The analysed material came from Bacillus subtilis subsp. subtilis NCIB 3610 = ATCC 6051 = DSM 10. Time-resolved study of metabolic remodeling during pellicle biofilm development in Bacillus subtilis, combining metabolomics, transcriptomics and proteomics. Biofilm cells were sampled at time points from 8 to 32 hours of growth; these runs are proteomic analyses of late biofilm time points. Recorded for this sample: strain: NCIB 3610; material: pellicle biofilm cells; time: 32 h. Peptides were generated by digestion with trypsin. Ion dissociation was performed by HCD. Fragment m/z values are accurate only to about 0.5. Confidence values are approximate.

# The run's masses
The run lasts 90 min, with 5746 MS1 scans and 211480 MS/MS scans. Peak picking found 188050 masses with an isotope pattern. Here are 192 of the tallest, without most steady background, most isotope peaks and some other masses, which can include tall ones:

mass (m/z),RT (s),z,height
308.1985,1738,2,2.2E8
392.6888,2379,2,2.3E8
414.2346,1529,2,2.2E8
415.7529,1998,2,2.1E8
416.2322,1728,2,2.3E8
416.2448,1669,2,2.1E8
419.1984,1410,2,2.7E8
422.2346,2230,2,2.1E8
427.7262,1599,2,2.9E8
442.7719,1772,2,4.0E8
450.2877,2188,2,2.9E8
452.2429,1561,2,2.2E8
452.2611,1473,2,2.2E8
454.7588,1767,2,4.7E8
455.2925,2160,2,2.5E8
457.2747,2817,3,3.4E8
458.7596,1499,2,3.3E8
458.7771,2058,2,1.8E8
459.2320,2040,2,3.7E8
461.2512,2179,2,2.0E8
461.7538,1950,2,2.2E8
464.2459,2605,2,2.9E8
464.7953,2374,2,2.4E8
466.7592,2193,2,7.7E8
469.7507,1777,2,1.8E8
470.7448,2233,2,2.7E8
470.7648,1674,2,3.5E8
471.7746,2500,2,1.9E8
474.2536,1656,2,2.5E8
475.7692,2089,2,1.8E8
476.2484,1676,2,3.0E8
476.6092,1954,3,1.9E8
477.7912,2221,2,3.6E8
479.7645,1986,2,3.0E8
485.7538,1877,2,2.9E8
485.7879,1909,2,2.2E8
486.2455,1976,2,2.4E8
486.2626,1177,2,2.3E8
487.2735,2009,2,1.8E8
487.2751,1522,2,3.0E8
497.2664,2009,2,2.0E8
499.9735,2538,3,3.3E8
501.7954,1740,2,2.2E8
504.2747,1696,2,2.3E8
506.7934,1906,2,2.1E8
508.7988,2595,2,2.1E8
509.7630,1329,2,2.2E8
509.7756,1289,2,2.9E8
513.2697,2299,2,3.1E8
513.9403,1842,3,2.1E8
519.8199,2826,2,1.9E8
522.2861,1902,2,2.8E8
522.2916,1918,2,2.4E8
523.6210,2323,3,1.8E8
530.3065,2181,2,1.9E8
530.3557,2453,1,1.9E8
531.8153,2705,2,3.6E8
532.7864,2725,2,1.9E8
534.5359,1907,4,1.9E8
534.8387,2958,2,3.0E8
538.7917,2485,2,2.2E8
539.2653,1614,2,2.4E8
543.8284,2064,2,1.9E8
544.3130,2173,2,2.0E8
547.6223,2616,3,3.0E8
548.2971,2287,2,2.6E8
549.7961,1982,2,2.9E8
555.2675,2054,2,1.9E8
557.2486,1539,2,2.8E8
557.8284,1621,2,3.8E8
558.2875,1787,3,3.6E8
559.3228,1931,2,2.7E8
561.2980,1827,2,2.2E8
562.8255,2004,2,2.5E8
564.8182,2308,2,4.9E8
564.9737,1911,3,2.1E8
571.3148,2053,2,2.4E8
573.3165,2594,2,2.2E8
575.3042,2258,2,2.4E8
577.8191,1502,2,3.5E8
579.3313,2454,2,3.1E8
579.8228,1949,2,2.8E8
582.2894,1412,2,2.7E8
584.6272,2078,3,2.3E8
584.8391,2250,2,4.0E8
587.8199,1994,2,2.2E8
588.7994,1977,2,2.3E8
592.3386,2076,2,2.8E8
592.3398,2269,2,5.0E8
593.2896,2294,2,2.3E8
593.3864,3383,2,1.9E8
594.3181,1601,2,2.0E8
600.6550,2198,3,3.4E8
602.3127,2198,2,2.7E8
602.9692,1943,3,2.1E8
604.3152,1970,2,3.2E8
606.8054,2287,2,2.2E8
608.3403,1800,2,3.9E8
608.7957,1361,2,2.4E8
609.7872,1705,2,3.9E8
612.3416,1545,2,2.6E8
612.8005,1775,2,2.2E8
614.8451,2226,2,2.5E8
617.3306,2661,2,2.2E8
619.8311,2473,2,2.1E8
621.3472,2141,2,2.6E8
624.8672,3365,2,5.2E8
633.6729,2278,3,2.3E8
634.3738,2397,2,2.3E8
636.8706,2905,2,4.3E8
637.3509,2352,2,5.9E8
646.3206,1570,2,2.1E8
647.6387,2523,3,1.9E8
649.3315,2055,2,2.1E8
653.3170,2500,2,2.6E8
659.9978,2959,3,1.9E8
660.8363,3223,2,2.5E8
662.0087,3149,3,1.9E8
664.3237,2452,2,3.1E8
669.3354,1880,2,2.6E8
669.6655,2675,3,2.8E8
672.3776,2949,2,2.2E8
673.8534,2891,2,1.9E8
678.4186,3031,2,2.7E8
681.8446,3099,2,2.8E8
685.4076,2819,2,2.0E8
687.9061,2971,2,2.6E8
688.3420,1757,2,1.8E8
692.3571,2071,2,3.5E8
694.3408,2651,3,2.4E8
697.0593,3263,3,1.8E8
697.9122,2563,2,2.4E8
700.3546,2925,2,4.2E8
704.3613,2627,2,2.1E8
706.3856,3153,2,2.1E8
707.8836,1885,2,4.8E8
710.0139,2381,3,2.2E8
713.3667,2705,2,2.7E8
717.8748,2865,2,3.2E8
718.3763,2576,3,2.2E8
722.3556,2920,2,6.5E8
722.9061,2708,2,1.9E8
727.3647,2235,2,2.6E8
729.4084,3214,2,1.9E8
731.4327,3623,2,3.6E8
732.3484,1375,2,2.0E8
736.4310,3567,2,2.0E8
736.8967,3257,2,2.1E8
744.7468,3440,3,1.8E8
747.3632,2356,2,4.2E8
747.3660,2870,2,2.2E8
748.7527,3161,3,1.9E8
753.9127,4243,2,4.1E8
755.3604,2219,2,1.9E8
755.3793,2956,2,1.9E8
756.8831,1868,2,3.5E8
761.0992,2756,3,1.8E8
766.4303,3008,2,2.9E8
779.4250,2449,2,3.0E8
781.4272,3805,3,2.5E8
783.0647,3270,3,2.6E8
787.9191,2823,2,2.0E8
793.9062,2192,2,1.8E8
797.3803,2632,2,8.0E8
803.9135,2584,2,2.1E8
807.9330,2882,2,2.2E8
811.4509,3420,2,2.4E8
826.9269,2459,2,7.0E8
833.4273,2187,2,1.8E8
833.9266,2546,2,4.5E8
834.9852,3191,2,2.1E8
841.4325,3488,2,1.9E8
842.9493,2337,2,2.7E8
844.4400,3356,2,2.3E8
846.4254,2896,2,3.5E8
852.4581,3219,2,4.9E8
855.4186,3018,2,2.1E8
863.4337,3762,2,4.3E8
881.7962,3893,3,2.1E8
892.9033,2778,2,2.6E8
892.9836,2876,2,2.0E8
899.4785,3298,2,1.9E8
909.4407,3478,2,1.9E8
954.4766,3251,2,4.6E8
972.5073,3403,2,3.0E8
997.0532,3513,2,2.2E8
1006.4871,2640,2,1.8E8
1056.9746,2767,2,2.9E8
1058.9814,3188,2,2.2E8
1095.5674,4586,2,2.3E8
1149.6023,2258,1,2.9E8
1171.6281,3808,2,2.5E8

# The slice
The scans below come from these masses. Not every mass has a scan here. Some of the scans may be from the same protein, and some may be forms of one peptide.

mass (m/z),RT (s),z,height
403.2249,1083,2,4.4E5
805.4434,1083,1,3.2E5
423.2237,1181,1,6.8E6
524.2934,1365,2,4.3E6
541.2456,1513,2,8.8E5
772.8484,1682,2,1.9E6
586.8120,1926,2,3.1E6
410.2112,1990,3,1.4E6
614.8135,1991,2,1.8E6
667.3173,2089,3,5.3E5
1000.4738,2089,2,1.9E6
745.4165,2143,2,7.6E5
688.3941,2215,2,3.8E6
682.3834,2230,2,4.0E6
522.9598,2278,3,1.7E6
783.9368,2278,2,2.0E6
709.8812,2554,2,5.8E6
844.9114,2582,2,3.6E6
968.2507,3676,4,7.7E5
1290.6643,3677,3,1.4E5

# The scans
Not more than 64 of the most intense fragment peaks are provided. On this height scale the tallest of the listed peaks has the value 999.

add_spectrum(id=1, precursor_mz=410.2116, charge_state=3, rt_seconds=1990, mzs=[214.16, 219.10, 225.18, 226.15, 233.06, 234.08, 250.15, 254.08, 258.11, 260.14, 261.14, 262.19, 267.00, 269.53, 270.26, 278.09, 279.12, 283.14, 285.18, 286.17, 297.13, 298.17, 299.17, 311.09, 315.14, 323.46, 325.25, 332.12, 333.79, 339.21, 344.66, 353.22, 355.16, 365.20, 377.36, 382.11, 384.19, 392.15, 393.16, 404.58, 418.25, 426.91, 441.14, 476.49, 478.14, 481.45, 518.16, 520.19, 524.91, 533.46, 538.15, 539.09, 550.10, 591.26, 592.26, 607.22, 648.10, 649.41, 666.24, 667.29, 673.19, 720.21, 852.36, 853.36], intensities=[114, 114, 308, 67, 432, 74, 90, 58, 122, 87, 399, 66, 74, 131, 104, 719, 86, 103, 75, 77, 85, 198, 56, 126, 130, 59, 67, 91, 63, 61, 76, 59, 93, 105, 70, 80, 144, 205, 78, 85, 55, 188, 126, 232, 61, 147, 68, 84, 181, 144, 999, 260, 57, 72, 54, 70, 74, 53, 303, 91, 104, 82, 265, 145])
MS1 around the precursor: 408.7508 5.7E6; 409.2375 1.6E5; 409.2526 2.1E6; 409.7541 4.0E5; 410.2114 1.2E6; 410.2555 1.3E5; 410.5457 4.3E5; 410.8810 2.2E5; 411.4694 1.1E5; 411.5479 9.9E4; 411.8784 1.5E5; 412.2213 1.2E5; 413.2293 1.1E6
Rank 1: YNVWKPYMK - 0.99
Interpreted peaks: 250.15: a2, 269.53: y4^2, 278.09: y2 or b2, 333.79: y5^2, 426.91: y6^2, 441.14: y3, 476.49: y7^2 or b7^2, 538.15: y4, 539.09: y4+i, 666.24: y5, 667.29: y5+i, 852.36: y6, 853.36: y6+i

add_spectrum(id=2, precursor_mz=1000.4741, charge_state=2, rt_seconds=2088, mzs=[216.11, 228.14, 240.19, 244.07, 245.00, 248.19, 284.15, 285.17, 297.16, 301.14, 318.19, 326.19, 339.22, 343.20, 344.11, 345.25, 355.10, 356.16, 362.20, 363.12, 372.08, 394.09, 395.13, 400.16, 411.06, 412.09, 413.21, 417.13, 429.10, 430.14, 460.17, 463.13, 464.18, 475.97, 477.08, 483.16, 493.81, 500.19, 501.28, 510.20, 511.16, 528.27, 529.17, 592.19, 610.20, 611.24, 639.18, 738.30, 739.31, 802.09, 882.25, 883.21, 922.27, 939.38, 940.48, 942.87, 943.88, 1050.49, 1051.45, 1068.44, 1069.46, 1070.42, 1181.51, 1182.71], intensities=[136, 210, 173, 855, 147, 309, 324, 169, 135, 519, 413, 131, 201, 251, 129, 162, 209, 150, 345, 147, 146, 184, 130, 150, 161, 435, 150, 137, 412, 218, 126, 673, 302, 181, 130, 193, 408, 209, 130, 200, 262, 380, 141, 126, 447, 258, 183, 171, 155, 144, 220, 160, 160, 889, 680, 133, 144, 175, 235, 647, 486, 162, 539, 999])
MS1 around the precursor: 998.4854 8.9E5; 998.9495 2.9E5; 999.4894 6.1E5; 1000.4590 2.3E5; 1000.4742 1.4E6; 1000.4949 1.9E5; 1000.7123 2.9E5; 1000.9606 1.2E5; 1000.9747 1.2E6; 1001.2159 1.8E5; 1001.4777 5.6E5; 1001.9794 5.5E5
Rank 1: GQDQVQYLEGGSQFTNTK - 0.99
Interpreted peaks: 248.19: y2, 284.15: b3-NH3, 301.14: b3, 362.20: y3, 411.06: b4-H2O, 412.09: b4-NH3, 413.21: b4-NH3+i, 429.10: b4, 463.13: y4, 500.19: a5, 510.20: b5-H2O, 511.16: b5-NH3, 528.27: b5, 529.17: b5+i, 592.19: y5-H2O, 610.20: y5, 639.18: b6-NH3, 738.30: y6, 882.25: y8, 883.21: y8+i, 922.27: y9-NH3, 939.38: y9, 940.48: y9+i, 1050.49: y10-H2O, 1051.45: y10-NH3, 1068.44: y10, 1069.46: y10+i, 1181.51: y11

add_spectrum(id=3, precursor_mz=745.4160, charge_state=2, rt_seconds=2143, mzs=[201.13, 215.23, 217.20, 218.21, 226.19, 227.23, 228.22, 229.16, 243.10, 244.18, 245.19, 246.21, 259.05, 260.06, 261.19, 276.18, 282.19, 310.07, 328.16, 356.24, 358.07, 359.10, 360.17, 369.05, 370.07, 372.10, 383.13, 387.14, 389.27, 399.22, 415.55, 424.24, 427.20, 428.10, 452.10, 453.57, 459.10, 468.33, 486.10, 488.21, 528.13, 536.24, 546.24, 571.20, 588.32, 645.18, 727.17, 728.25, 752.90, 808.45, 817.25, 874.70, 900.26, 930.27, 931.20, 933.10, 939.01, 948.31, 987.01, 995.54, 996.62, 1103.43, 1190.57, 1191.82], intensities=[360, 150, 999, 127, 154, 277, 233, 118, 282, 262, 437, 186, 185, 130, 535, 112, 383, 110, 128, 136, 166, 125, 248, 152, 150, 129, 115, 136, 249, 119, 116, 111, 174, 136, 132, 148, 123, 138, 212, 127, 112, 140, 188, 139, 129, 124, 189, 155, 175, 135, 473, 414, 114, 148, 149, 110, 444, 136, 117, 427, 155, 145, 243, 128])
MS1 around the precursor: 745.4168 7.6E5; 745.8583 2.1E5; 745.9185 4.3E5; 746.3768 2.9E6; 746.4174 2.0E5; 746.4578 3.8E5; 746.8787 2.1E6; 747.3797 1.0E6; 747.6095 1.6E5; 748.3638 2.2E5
Rank 1: VTVSGNSVSLSVVKN - 0.99
Interpreted peaks: 201.13: b2, 243.10: y2-H2O, 261.19: y2, 282.19: b3-H2O, 360.17: y3, 387.14: b4, 459.10: y4, 546.24: y5, 645.18: b7, 1103.43: y11, 1190.57: y12

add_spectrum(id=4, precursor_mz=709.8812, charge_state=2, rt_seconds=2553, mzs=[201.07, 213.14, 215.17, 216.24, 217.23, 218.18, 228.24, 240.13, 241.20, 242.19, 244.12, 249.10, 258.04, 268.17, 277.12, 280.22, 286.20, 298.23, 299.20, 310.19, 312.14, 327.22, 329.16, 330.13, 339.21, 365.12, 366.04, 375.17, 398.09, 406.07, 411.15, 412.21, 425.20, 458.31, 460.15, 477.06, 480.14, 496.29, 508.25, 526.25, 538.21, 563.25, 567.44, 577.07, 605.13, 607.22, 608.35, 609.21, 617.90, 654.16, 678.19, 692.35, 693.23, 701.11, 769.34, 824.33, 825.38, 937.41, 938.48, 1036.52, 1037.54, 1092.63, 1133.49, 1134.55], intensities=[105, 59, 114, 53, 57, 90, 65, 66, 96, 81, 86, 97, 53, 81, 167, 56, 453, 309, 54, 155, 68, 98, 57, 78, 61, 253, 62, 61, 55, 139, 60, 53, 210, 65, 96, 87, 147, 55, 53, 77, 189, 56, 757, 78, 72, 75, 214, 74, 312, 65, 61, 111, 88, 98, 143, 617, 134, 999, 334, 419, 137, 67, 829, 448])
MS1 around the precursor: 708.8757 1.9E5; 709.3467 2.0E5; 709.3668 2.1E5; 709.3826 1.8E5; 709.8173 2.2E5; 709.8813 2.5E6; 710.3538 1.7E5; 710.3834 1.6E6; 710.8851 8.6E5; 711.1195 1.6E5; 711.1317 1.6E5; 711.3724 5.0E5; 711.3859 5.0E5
Rank 1: AITPVIDTQDFAK - 0.99
Interpreted peaks: 201.07: y2-NH3, 218.18: y2, 258.04: a3, 268.17: b3-H2O, 286.20: b3, 365.12: y3 or b4-H2O, 480.14: y4, 567.44: y10^2, 608.35: y5, 609.21: y5+i, 617.90: y11^2, 692.35: b7-H2O or y6-NH3, 701.11: precursor-H2O^2, 824.33: y7, 825.38: y7+i, 937.41: y8, 938.48: y8+i, 1036.52: y9, 1133.49: y10, 1134.55: y10+i

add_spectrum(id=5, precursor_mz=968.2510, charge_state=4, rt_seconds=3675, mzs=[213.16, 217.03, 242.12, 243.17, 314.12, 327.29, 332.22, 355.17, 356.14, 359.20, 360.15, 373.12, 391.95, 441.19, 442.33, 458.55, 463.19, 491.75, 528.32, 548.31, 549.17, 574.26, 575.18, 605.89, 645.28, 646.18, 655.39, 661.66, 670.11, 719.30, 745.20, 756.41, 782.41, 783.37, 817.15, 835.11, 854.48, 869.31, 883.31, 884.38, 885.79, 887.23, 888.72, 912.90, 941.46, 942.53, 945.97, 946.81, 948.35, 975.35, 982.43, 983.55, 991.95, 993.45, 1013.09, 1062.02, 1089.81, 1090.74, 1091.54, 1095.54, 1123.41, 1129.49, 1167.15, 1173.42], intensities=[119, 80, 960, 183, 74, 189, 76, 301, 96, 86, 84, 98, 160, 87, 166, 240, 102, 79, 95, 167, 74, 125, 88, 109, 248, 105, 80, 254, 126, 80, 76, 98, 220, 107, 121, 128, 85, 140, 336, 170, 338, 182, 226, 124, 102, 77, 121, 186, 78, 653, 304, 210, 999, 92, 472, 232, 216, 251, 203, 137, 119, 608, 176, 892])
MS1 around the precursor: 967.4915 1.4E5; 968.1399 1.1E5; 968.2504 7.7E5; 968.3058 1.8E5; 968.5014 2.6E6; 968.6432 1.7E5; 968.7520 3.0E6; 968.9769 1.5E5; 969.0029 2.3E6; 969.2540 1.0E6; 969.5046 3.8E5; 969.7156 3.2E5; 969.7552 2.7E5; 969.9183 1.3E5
Rank 1: AAVIMDSFLSTATDRLPVPDTGSSVQDIVTHATNLAR - 0.99
Interpreted peaks: 242.12: b3, 314.12: y6-H2O^2, 355.17: b4, 356.14: b4+i, 359.20: y3, 442.33: y8^2, 491.75: y9^2, 548.31: y10^2, 574.26: y5, 605.89: y11^2, 645.28: y6, 646.18: y6+i, 719.30: y13^2, 782.41: y7, 783.37: y7+i, 835.11: y16^2, 883.31: y8, 884.38: y8+i, 888.72: y25^3, 945.97: y27^3, 948.35: b9, 982.43: y9, 983.55: y9+i, 991.95: y19^2, 993.45: b19^2, 1090.74: y31^3, 1095.54: y10, 1173.42: b23^2

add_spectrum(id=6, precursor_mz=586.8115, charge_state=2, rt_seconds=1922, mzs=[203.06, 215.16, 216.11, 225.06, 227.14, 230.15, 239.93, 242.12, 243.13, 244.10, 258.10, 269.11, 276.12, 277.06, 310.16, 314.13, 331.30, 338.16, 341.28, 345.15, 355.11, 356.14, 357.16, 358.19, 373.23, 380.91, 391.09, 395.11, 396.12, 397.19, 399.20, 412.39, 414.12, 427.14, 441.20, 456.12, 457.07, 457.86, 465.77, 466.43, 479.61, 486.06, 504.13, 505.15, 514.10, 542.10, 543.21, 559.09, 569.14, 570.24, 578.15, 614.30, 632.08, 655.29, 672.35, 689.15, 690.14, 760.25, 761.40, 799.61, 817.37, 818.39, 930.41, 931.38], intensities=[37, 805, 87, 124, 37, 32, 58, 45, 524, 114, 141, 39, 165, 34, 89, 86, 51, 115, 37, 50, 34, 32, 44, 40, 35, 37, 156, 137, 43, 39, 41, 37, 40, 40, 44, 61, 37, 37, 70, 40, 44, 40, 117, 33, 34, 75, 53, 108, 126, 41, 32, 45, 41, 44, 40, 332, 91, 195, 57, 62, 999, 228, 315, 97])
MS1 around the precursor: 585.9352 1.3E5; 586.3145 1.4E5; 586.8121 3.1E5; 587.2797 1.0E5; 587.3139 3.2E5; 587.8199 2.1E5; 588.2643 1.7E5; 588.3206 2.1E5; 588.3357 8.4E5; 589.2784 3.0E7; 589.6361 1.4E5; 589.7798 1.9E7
Rank 1: ELIGAGQLDEK - 0.99
Interpreted peaks: 215.16: a2, 225.06: b2-H2O, 243.13: b2, 258.10: y2-H2O, 276.12: y2, 338.16: b3-H2O, 391.09: y3, 395.11: b4-H2O, 396.12: b4-H2O+i, 504.13: y4, 505.15: y4+i, 614.30: y5-H2O, 689.15: y6, 690.14: y6+i, 760.25: y7, 761.40: y7+i, 817.37: y8, 818.39: y8+i, 930.41: y9, 931.38: y9+i

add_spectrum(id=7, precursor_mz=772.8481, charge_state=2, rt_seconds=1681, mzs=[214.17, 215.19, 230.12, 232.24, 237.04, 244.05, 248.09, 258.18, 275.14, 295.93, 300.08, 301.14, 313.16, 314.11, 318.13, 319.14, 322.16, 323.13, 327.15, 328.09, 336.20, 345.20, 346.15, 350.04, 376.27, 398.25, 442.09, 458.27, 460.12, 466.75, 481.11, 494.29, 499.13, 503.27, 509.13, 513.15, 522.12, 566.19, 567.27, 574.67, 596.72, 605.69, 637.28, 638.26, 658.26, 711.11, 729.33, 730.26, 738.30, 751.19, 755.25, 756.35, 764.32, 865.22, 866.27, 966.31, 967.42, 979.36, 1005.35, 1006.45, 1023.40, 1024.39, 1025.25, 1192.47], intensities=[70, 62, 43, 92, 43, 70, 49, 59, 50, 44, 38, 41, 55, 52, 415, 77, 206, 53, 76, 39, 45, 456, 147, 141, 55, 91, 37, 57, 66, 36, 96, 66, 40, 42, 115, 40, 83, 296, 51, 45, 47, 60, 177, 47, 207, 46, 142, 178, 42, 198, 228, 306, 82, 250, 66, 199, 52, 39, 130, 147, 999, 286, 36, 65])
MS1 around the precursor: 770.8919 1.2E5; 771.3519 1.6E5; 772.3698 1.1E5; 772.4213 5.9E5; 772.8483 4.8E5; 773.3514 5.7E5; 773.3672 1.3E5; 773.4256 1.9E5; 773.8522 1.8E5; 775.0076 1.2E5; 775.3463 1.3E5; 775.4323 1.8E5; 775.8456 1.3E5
Rank 1: ATYWGTNNAGYNGR - 0.99
Interpreted peaks: 232.24: y2, 318.13: b3-H2O, 336.20: b3, 376.27: y7^2, 494.29: a4, 509.13: y4, 522.12: b4, 566.19: y5, 567.27: y5+i, 637.28: y6, 638.26: y6+i, 751.19: y7, 865.22: y8, 866.27: y8+i, 966.31: y9, 967.42: y9+i, 979.36: b9, 1005.35: y10-H2O, 1006.45: y10-NH3, 1023.40: y10, 1024.39: y10+i, 1192.47: y11-NH3

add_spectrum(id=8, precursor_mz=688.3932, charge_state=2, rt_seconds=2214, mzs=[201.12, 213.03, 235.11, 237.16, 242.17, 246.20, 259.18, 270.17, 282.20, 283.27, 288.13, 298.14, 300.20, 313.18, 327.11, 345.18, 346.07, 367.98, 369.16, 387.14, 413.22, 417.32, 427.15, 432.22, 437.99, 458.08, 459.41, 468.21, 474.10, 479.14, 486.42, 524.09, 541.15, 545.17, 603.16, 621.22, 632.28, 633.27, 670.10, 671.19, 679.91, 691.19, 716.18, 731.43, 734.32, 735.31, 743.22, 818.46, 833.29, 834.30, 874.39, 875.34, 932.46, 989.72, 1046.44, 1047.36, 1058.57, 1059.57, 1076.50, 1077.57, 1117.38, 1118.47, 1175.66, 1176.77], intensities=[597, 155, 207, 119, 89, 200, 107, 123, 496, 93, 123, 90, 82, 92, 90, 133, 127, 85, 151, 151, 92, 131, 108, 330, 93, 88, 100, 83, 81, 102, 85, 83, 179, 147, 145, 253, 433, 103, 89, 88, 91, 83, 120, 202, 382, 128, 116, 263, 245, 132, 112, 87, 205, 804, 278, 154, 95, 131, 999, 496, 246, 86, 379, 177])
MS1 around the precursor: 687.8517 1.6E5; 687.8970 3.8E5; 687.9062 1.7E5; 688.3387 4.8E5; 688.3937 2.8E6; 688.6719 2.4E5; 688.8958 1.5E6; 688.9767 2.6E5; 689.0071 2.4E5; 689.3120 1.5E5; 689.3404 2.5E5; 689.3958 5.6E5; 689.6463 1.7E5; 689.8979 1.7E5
Compared with scan 3, the neutral mass is about 114.05 Da lighter. Shared peaks include that scan's b2 and b4. Moved by the same mass: scan 3's y3 to 246.20 (y2 here), y4 to 345.18 (y3 here), y5 to 432.22 (y4 here), y11 to 989.72 (y10 here), y12 to 1076.50 (y11 here).
Rank 1: VTVSGNSVSLSVVK - 0.99
Interpreted peaks: 201.12: b2, 246.20: y2, 282.20: b3-H2O, 300.20: b3, 327.11: y3-H2O, 345.18: y3, 369.16: b4-H2O, 387.14: b4, 432.22: y4, 541.15: b6-NH3, 545.17: y5, 632.28: y6, 633.27: y6+i, 731.43: y7, 818.46: y8, 932.46: y9, 989.72: y10, 1058.57: y11-H2O, 1076.50: y11, 1077.57: y11+i, 1175.66: y12, 1176.77: y12+i

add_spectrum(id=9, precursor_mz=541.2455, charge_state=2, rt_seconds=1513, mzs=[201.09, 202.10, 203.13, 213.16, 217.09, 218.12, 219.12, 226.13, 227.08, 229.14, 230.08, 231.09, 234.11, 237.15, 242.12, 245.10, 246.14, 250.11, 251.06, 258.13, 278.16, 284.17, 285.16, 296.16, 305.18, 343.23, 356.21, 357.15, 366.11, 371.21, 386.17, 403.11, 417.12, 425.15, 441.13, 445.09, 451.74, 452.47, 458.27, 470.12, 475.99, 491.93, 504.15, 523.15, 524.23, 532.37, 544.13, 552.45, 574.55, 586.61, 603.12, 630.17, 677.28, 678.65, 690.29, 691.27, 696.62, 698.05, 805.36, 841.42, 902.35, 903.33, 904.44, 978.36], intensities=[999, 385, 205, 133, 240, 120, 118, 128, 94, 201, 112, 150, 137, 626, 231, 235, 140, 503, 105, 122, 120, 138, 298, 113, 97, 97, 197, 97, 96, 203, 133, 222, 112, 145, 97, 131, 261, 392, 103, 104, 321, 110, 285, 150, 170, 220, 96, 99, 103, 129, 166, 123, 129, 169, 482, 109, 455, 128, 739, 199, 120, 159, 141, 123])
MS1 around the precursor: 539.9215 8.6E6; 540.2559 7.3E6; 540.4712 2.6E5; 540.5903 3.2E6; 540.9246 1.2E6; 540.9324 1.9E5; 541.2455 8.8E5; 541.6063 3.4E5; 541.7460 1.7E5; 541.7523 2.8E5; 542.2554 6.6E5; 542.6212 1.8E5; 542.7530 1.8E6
Rank 1: GVQATSATESM - 0.90
Interpreted peaks: 237.15: y2, 285.16: b3, 356.21: b4, 366.11: y3, 532.37: precursor-H2O^2, 544.13: b6

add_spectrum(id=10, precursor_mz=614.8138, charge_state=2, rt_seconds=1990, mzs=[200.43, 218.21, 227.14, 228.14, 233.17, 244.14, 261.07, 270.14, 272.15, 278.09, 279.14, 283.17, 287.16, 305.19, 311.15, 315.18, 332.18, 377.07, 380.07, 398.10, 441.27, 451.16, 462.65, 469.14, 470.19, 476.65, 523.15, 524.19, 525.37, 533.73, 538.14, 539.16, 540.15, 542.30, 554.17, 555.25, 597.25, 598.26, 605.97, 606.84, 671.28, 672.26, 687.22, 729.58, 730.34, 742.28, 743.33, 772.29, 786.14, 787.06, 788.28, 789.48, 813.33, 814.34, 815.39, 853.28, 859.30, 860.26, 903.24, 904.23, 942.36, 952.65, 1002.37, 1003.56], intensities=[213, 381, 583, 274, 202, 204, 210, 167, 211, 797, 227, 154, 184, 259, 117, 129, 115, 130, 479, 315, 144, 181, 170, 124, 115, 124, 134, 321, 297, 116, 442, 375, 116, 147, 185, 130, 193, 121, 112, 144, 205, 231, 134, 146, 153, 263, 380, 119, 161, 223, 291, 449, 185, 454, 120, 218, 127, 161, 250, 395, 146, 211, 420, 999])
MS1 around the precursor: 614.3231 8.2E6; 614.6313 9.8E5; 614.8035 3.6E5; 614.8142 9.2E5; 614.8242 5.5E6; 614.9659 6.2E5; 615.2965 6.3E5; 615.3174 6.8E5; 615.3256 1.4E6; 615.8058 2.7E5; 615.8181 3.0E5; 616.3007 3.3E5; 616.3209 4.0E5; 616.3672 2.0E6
Rank 1: YNVWKPYMK - 0.90
Interpreted peaks: 261.07: b2-NH3 or y2-NH3, 278.09: y2 or b2, 377.07: b3, 441.27: y3, 538.14: y4, 605.97: precursor-H2O^2, 788.28: b6

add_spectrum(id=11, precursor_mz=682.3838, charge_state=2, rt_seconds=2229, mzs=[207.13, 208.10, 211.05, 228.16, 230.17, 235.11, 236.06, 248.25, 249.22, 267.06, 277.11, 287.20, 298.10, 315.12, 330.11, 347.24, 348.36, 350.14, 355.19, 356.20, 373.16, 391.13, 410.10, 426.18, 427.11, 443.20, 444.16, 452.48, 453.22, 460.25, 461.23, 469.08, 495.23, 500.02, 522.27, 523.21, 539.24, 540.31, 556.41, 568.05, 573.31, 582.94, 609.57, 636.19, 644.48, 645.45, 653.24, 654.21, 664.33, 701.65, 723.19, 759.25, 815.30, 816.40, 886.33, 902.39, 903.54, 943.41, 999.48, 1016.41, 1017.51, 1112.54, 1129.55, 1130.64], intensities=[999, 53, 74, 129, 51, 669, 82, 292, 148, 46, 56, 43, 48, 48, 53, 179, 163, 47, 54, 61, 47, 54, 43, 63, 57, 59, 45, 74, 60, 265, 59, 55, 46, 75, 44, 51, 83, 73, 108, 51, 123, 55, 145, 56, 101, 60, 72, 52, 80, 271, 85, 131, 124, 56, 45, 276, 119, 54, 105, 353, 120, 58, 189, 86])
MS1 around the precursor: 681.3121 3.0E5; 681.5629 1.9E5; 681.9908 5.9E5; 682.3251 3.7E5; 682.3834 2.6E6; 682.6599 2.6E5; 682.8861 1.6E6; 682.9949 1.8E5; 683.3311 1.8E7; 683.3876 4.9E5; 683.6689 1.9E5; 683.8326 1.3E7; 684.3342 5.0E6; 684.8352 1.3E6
Rank 1: AYLNSNGAILVTK - 0.99
Interpreted peaks: 207.13: a2, 230.17: y2-H2O, 235.11: b2, 248.25: y2, 347.24: y3, 460.25: y4, 461.23: y4+i, 556.41: y5-NH3 or y11-H2O^2, 573.31: y5, 644.48: y6, 701.65: y7, 815.30: y8, 816.40: y8+i, 886.33: b9-H2O, 902.39: y9, 903.54: y9+i, 999.48: b10-H2O or y10-NH3, 1016.41: y10, 1112.54: y11-NH3, 1129.55: y11, 1130.64: y11+i

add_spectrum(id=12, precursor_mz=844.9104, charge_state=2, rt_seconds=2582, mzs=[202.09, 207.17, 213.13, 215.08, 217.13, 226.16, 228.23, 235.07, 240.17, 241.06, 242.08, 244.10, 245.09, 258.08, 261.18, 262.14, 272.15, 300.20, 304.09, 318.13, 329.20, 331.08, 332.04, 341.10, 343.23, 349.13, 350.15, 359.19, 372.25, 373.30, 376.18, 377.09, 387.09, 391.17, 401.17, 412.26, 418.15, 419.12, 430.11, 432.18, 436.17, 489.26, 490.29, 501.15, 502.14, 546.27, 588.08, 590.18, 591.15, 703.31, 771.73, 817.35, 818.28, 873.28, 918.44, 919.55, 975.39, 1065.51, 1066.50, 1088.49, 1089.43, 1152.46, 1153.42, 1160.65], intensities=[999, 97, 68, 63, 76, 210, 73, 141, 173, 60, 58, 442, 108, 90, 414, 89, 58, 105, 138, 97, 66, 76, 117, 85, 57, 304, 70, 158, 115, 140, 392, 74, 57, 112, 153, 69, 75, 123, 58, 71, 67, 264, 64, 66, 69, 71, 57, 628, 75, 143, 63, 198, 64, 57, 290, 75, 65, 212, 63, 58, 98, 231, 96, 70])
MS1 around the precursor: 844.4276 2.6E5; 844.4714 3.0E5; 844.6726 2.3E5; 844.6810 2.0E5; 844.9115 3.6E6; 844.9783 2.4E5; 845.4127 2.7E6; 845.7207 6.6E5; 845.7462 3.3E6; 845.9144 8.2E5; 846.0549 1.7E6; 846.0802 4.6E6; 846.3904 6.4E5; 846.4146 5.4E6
Rank 1: SNFSTSFTNITIDNK - 0.99
Interpreted peaks: 202.09: b2, 244.10: y2-NH3, 261.18: y2, 331.08: b3-H2O, 332.04: b3-NH3, 349.13: b3, 350.15: b3+i, 359.19: y3-NH3, 376.18: y3, 377.09: y3+i, 418.15: b4-H2O, 419.12: b4-NH3, 436.17: b4, 489.26: y4, 490.29: y4+i, 590.18: y5, 591.15: y5+i, 703.31: y6, 817.35: y7, 818.28: y7+i, 918.44: y8, 919.55: y8+i, 1065.51: y9, 1066.50: y9+i, 1152.46: y10, 1153.42: y10+i

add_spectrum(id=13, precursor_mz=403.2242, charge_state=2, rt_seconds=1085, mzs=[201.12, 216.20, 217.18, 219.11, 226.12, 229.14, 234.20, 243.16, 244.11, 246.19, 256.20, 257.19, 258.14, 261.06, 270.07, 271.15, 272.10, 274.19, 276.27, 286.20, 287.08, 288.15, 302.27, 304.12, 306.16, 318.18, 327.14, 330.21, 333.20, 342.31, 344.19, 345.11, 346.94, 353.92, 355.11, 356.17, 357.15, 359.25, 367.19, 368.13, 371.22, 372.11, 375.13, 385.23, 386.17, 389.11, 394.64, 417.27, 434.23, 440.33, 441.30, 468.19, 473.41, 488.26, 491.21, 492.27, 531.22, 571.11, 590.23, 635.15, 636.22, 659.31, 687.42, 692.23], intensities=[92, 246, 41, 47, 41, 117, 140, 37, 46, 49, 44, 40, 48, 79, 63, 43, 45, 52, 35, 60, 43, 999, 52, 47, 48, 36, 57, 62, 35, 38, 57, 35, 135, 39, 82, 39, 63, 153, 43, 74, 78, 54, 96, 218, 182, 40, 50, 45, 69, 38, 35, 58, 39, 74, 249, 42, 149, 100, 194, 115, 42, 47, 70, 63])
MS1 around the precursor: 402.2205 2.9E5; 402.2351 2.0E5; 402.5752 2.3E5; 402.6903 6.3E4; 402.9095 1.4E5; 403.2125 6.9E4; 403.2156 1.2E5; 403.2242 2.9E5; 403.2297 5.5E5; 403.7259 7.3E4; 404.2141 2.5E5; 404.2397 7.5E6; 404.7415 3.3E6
Rank 1: TNVGSISK - 0.99
Interpreted peaks: 216.20: b2, 234.20: y2, 346.94: y3, 355.11: b4-NH3, 434.23: y4, 491.21: y5, 492.27: y5+i, 590.23: y6, 659.31: b7

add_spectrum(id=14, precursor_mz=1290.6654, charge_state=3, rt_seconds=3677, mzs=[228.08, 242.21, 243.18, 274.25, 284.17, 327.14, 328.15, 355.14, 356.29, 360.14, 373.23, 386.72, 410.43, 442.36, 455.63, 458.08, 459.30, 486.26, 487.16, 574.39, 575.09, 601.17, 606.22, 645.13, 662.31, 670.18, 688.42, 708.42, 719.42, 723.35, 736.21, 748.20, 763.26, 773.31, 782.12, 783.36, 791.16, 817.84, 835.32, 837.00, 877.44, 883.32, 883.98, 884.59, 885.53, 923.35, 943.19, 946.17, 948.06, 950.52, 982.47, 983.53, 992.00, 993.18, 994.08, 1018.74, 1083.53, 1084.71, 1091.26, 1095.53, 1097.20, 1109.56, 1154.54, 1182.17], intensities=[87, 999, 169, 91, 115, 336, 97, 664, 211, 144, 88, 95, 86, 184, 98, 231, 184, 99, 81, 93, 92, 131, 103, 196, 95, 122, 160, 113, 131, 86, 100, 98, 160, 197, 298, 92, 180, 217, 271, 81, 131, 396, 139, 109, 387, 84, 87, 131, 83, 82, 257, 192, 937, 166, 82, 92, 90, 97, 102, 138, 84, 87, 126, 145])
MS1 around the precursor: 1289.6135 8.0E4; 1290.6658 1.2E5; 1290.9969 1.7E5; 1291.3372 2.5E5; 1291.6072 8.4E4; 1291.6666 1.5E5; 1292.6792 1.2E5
Same neutral mass as scan 5, at another charge and at about the same time. The peaks in common include that scan's b4, y5, y6, y8, y8^2, y9, y10 and y13^2.
Rank 1: AAVIMDSFLSTATDRLPVPDTGSSVQDIVTHATNLAR - 0.99
Interpreted peaks: 242.21: b3, 327.14: a4, 355.14: b4, 356.29: b4+i, 442.36: y8^2, 486.26: b5, 574.39: y5, 601.17: b6, 645.13: y6, 670.18: b7-H2O or y12^2, 688.42: b7 or y20-H2O^3, 719.42: y13^2, 835.32: b8, 883.32: y8, 885.53: y17^2, 943.19: y18^2, 982.47: y9, 983.53: y9+i, 1095.53: y10

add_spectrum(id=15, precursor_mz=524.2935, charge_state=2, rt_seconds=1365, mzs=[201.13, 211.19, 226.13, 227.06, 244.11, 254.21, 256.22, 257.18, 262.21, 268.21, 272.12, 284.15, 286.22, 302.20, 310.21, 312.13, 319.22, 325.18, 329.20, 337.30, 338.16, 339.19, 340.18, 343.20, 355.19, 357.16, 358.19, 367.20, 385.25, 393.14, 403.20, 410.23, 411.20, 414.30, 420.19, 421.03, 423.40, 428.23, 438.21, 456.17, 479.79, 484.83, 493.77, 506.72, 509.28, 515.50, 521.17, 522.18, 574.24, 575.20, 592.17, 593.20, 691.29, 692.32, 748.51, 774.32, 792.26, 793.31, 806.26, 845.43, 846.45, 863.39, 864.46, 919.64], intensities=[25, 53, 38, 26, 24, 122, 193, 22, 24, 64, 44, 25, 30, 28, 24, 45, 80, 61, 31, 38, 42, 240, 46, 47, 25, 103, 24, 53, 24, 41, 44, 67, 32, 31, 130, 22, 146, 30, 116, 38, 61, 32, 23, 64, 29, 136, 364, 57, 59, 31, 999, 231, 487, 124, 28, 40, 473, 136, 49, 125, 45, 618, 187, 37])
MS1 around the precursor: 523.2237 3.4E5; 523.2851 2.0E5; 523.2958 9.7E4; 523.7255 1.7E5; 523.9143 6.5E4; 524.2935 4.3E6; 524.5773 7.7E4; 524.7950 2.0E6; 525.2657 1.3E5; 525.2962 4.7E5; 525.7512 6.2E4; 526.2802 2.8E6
Rank 1: ALATVATTGSR - 0.99
Interpreted peaks: 244.11: y2-H2O, 256.22: b3, 262.21: y2, 319.22: y3, 329.20: a4, 339.19: b4-H2O, 357.16: b4, 358.19: b4+i, 403.20: y4-NH3, 420.19: y4, 421.03: y4+i, 423.40: y9-H2O^2, 428.23: a5, 438.21: b5-H2O, 456.17: b5, 509.28: b6-H2O, 515.50: precursor-H2O^2, 521.17: y5, 522.18: y5+i, 574.24: y6-H2O, 592.17: y6, 593.20: y6+i, 691.29: y7, 692.32: y7+i, 774.32: y8-H2O, 792.26: y8, 793.31: y8+i, 845.43: y9-H2O or a10, 863.39: y9, 864.46: y9+i

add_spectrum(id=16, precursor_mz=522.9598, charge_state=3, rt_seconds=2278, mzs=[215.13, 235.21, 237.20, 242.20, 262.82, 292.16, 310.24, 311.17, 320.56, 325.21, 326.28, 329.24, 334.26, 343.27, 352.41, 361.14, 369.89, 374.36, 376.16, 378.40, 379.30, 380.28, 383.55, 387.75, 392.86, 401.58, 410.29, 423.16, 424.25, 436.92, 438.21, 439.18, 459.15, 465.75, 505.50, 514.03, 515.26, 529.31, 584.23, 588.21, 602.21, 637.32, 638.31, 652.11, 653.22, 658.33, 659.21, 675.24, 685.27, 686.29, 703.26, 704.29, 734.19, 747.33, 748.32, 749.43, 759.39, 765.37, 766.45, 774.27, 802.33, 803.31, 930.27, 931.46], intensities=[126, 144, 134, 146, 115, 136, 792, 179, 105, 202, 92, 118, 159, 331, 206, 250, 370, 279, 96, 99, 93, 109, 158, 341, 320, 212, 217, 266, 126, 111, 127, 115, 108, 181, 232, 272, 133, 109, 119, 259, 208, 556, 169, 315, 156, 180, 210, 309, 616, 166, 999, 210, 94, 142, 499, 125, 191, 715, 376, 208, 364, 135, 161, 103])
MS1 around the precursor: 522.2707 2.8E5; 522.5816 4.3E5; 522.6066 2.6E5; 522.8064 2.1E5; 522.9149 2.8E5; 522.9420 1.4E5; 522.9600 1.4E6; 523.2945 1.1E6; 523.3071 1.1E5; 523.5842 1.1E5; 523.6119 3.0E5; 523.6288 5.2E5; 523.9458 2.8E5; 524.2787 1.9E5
Rank 1: GFRPGSTVQLTIYK - 0.99
Interpreted peaks: 310.24: y2, 343.27: b7-H2O^2, 361.14: b3, 392.86: b8-H2O^2, 401.58: b8^2, 423.16: y3, 465.75: b9^2, 584.23: b6-H2O, 602.21: b6, 637.32: y5, 638.31: y5+i, 685.27: b7-H2O, 686.29: b7-H2O+i, 703.26: b7, 704.29: b7+i, 747.33: y6-H2O, 748.32: y6-NH3, 749.43: y6-NH3+i, 765.37: y6, 766.45: y6+i, 802.33: b8, 803.31: b8+i

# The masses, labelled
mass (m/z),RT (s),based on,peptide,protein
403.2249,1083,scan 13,TNVGSISK,yrpD
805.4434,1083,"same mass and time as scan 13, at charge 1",TNVGSISK,yrpD
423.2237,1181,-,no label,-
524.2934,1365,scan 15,ALATVATTGSR,yrpD
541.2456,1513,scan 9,GVQATSATESM,ydeS
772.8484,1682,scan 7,ATYWGTNNAGYNGR,yrpD
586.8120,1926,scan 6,ELIGAGQLDEK,ydeS
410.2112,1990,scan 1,YNVWKPYMK,yrpD
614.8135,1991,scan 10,YNVWKPYMK,yrpD
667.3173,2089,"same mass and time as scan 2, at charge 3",GQDQVQYLEGGSQFTNTK,yrpD
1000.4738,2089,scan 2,GQDQVQYLEGGSQFTNTK,yrpD
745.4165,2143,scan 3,VTVSGNSVSLSVVKN,yrpD
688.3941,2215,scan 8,VTVSGNSVSLSVVK,yrpD
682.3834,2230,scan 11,AYLNSNGAILVTK,yrpD
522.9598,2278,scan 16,GFRPGSTVQLTIYK,yrpD
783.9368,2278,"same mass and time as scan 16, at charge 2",GFRPGSTVQLTIYK,yrpD
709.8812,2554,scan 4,AITPVIDTQDFAK,yrpD
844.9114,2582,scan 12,SNFSTSFTNITIDNK,yrpD
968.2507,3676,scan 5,AAVIMDSFLSTATDRLPVPDTGSSVQDIVTHATNLAR,ydeS
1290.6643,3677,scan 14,AAVIMDSFLSTATDRLPVPDTGSSVQDIVTHATNLAR,ydeS

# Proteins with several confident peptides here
- Scans 1, 2, 3, 4, 7, 8, 10, 11, 12, 13, 15 and 16: 11 peptides of Uncharacterized protein YrpD (yrpD, O05411). These scans cover residues 47-59, 95-103, 108-139, 147-160, 168-175, 178-188 and 193-235 of its 235 residues.
- Scans 5, 6, 9 and 14: 3 peptides of Uncharacterized HTH-type transcriptional regulator YdeS (ydeS, P96676). These scans cover residues 57-93, 105-115 and 188-198 of its 198 residues.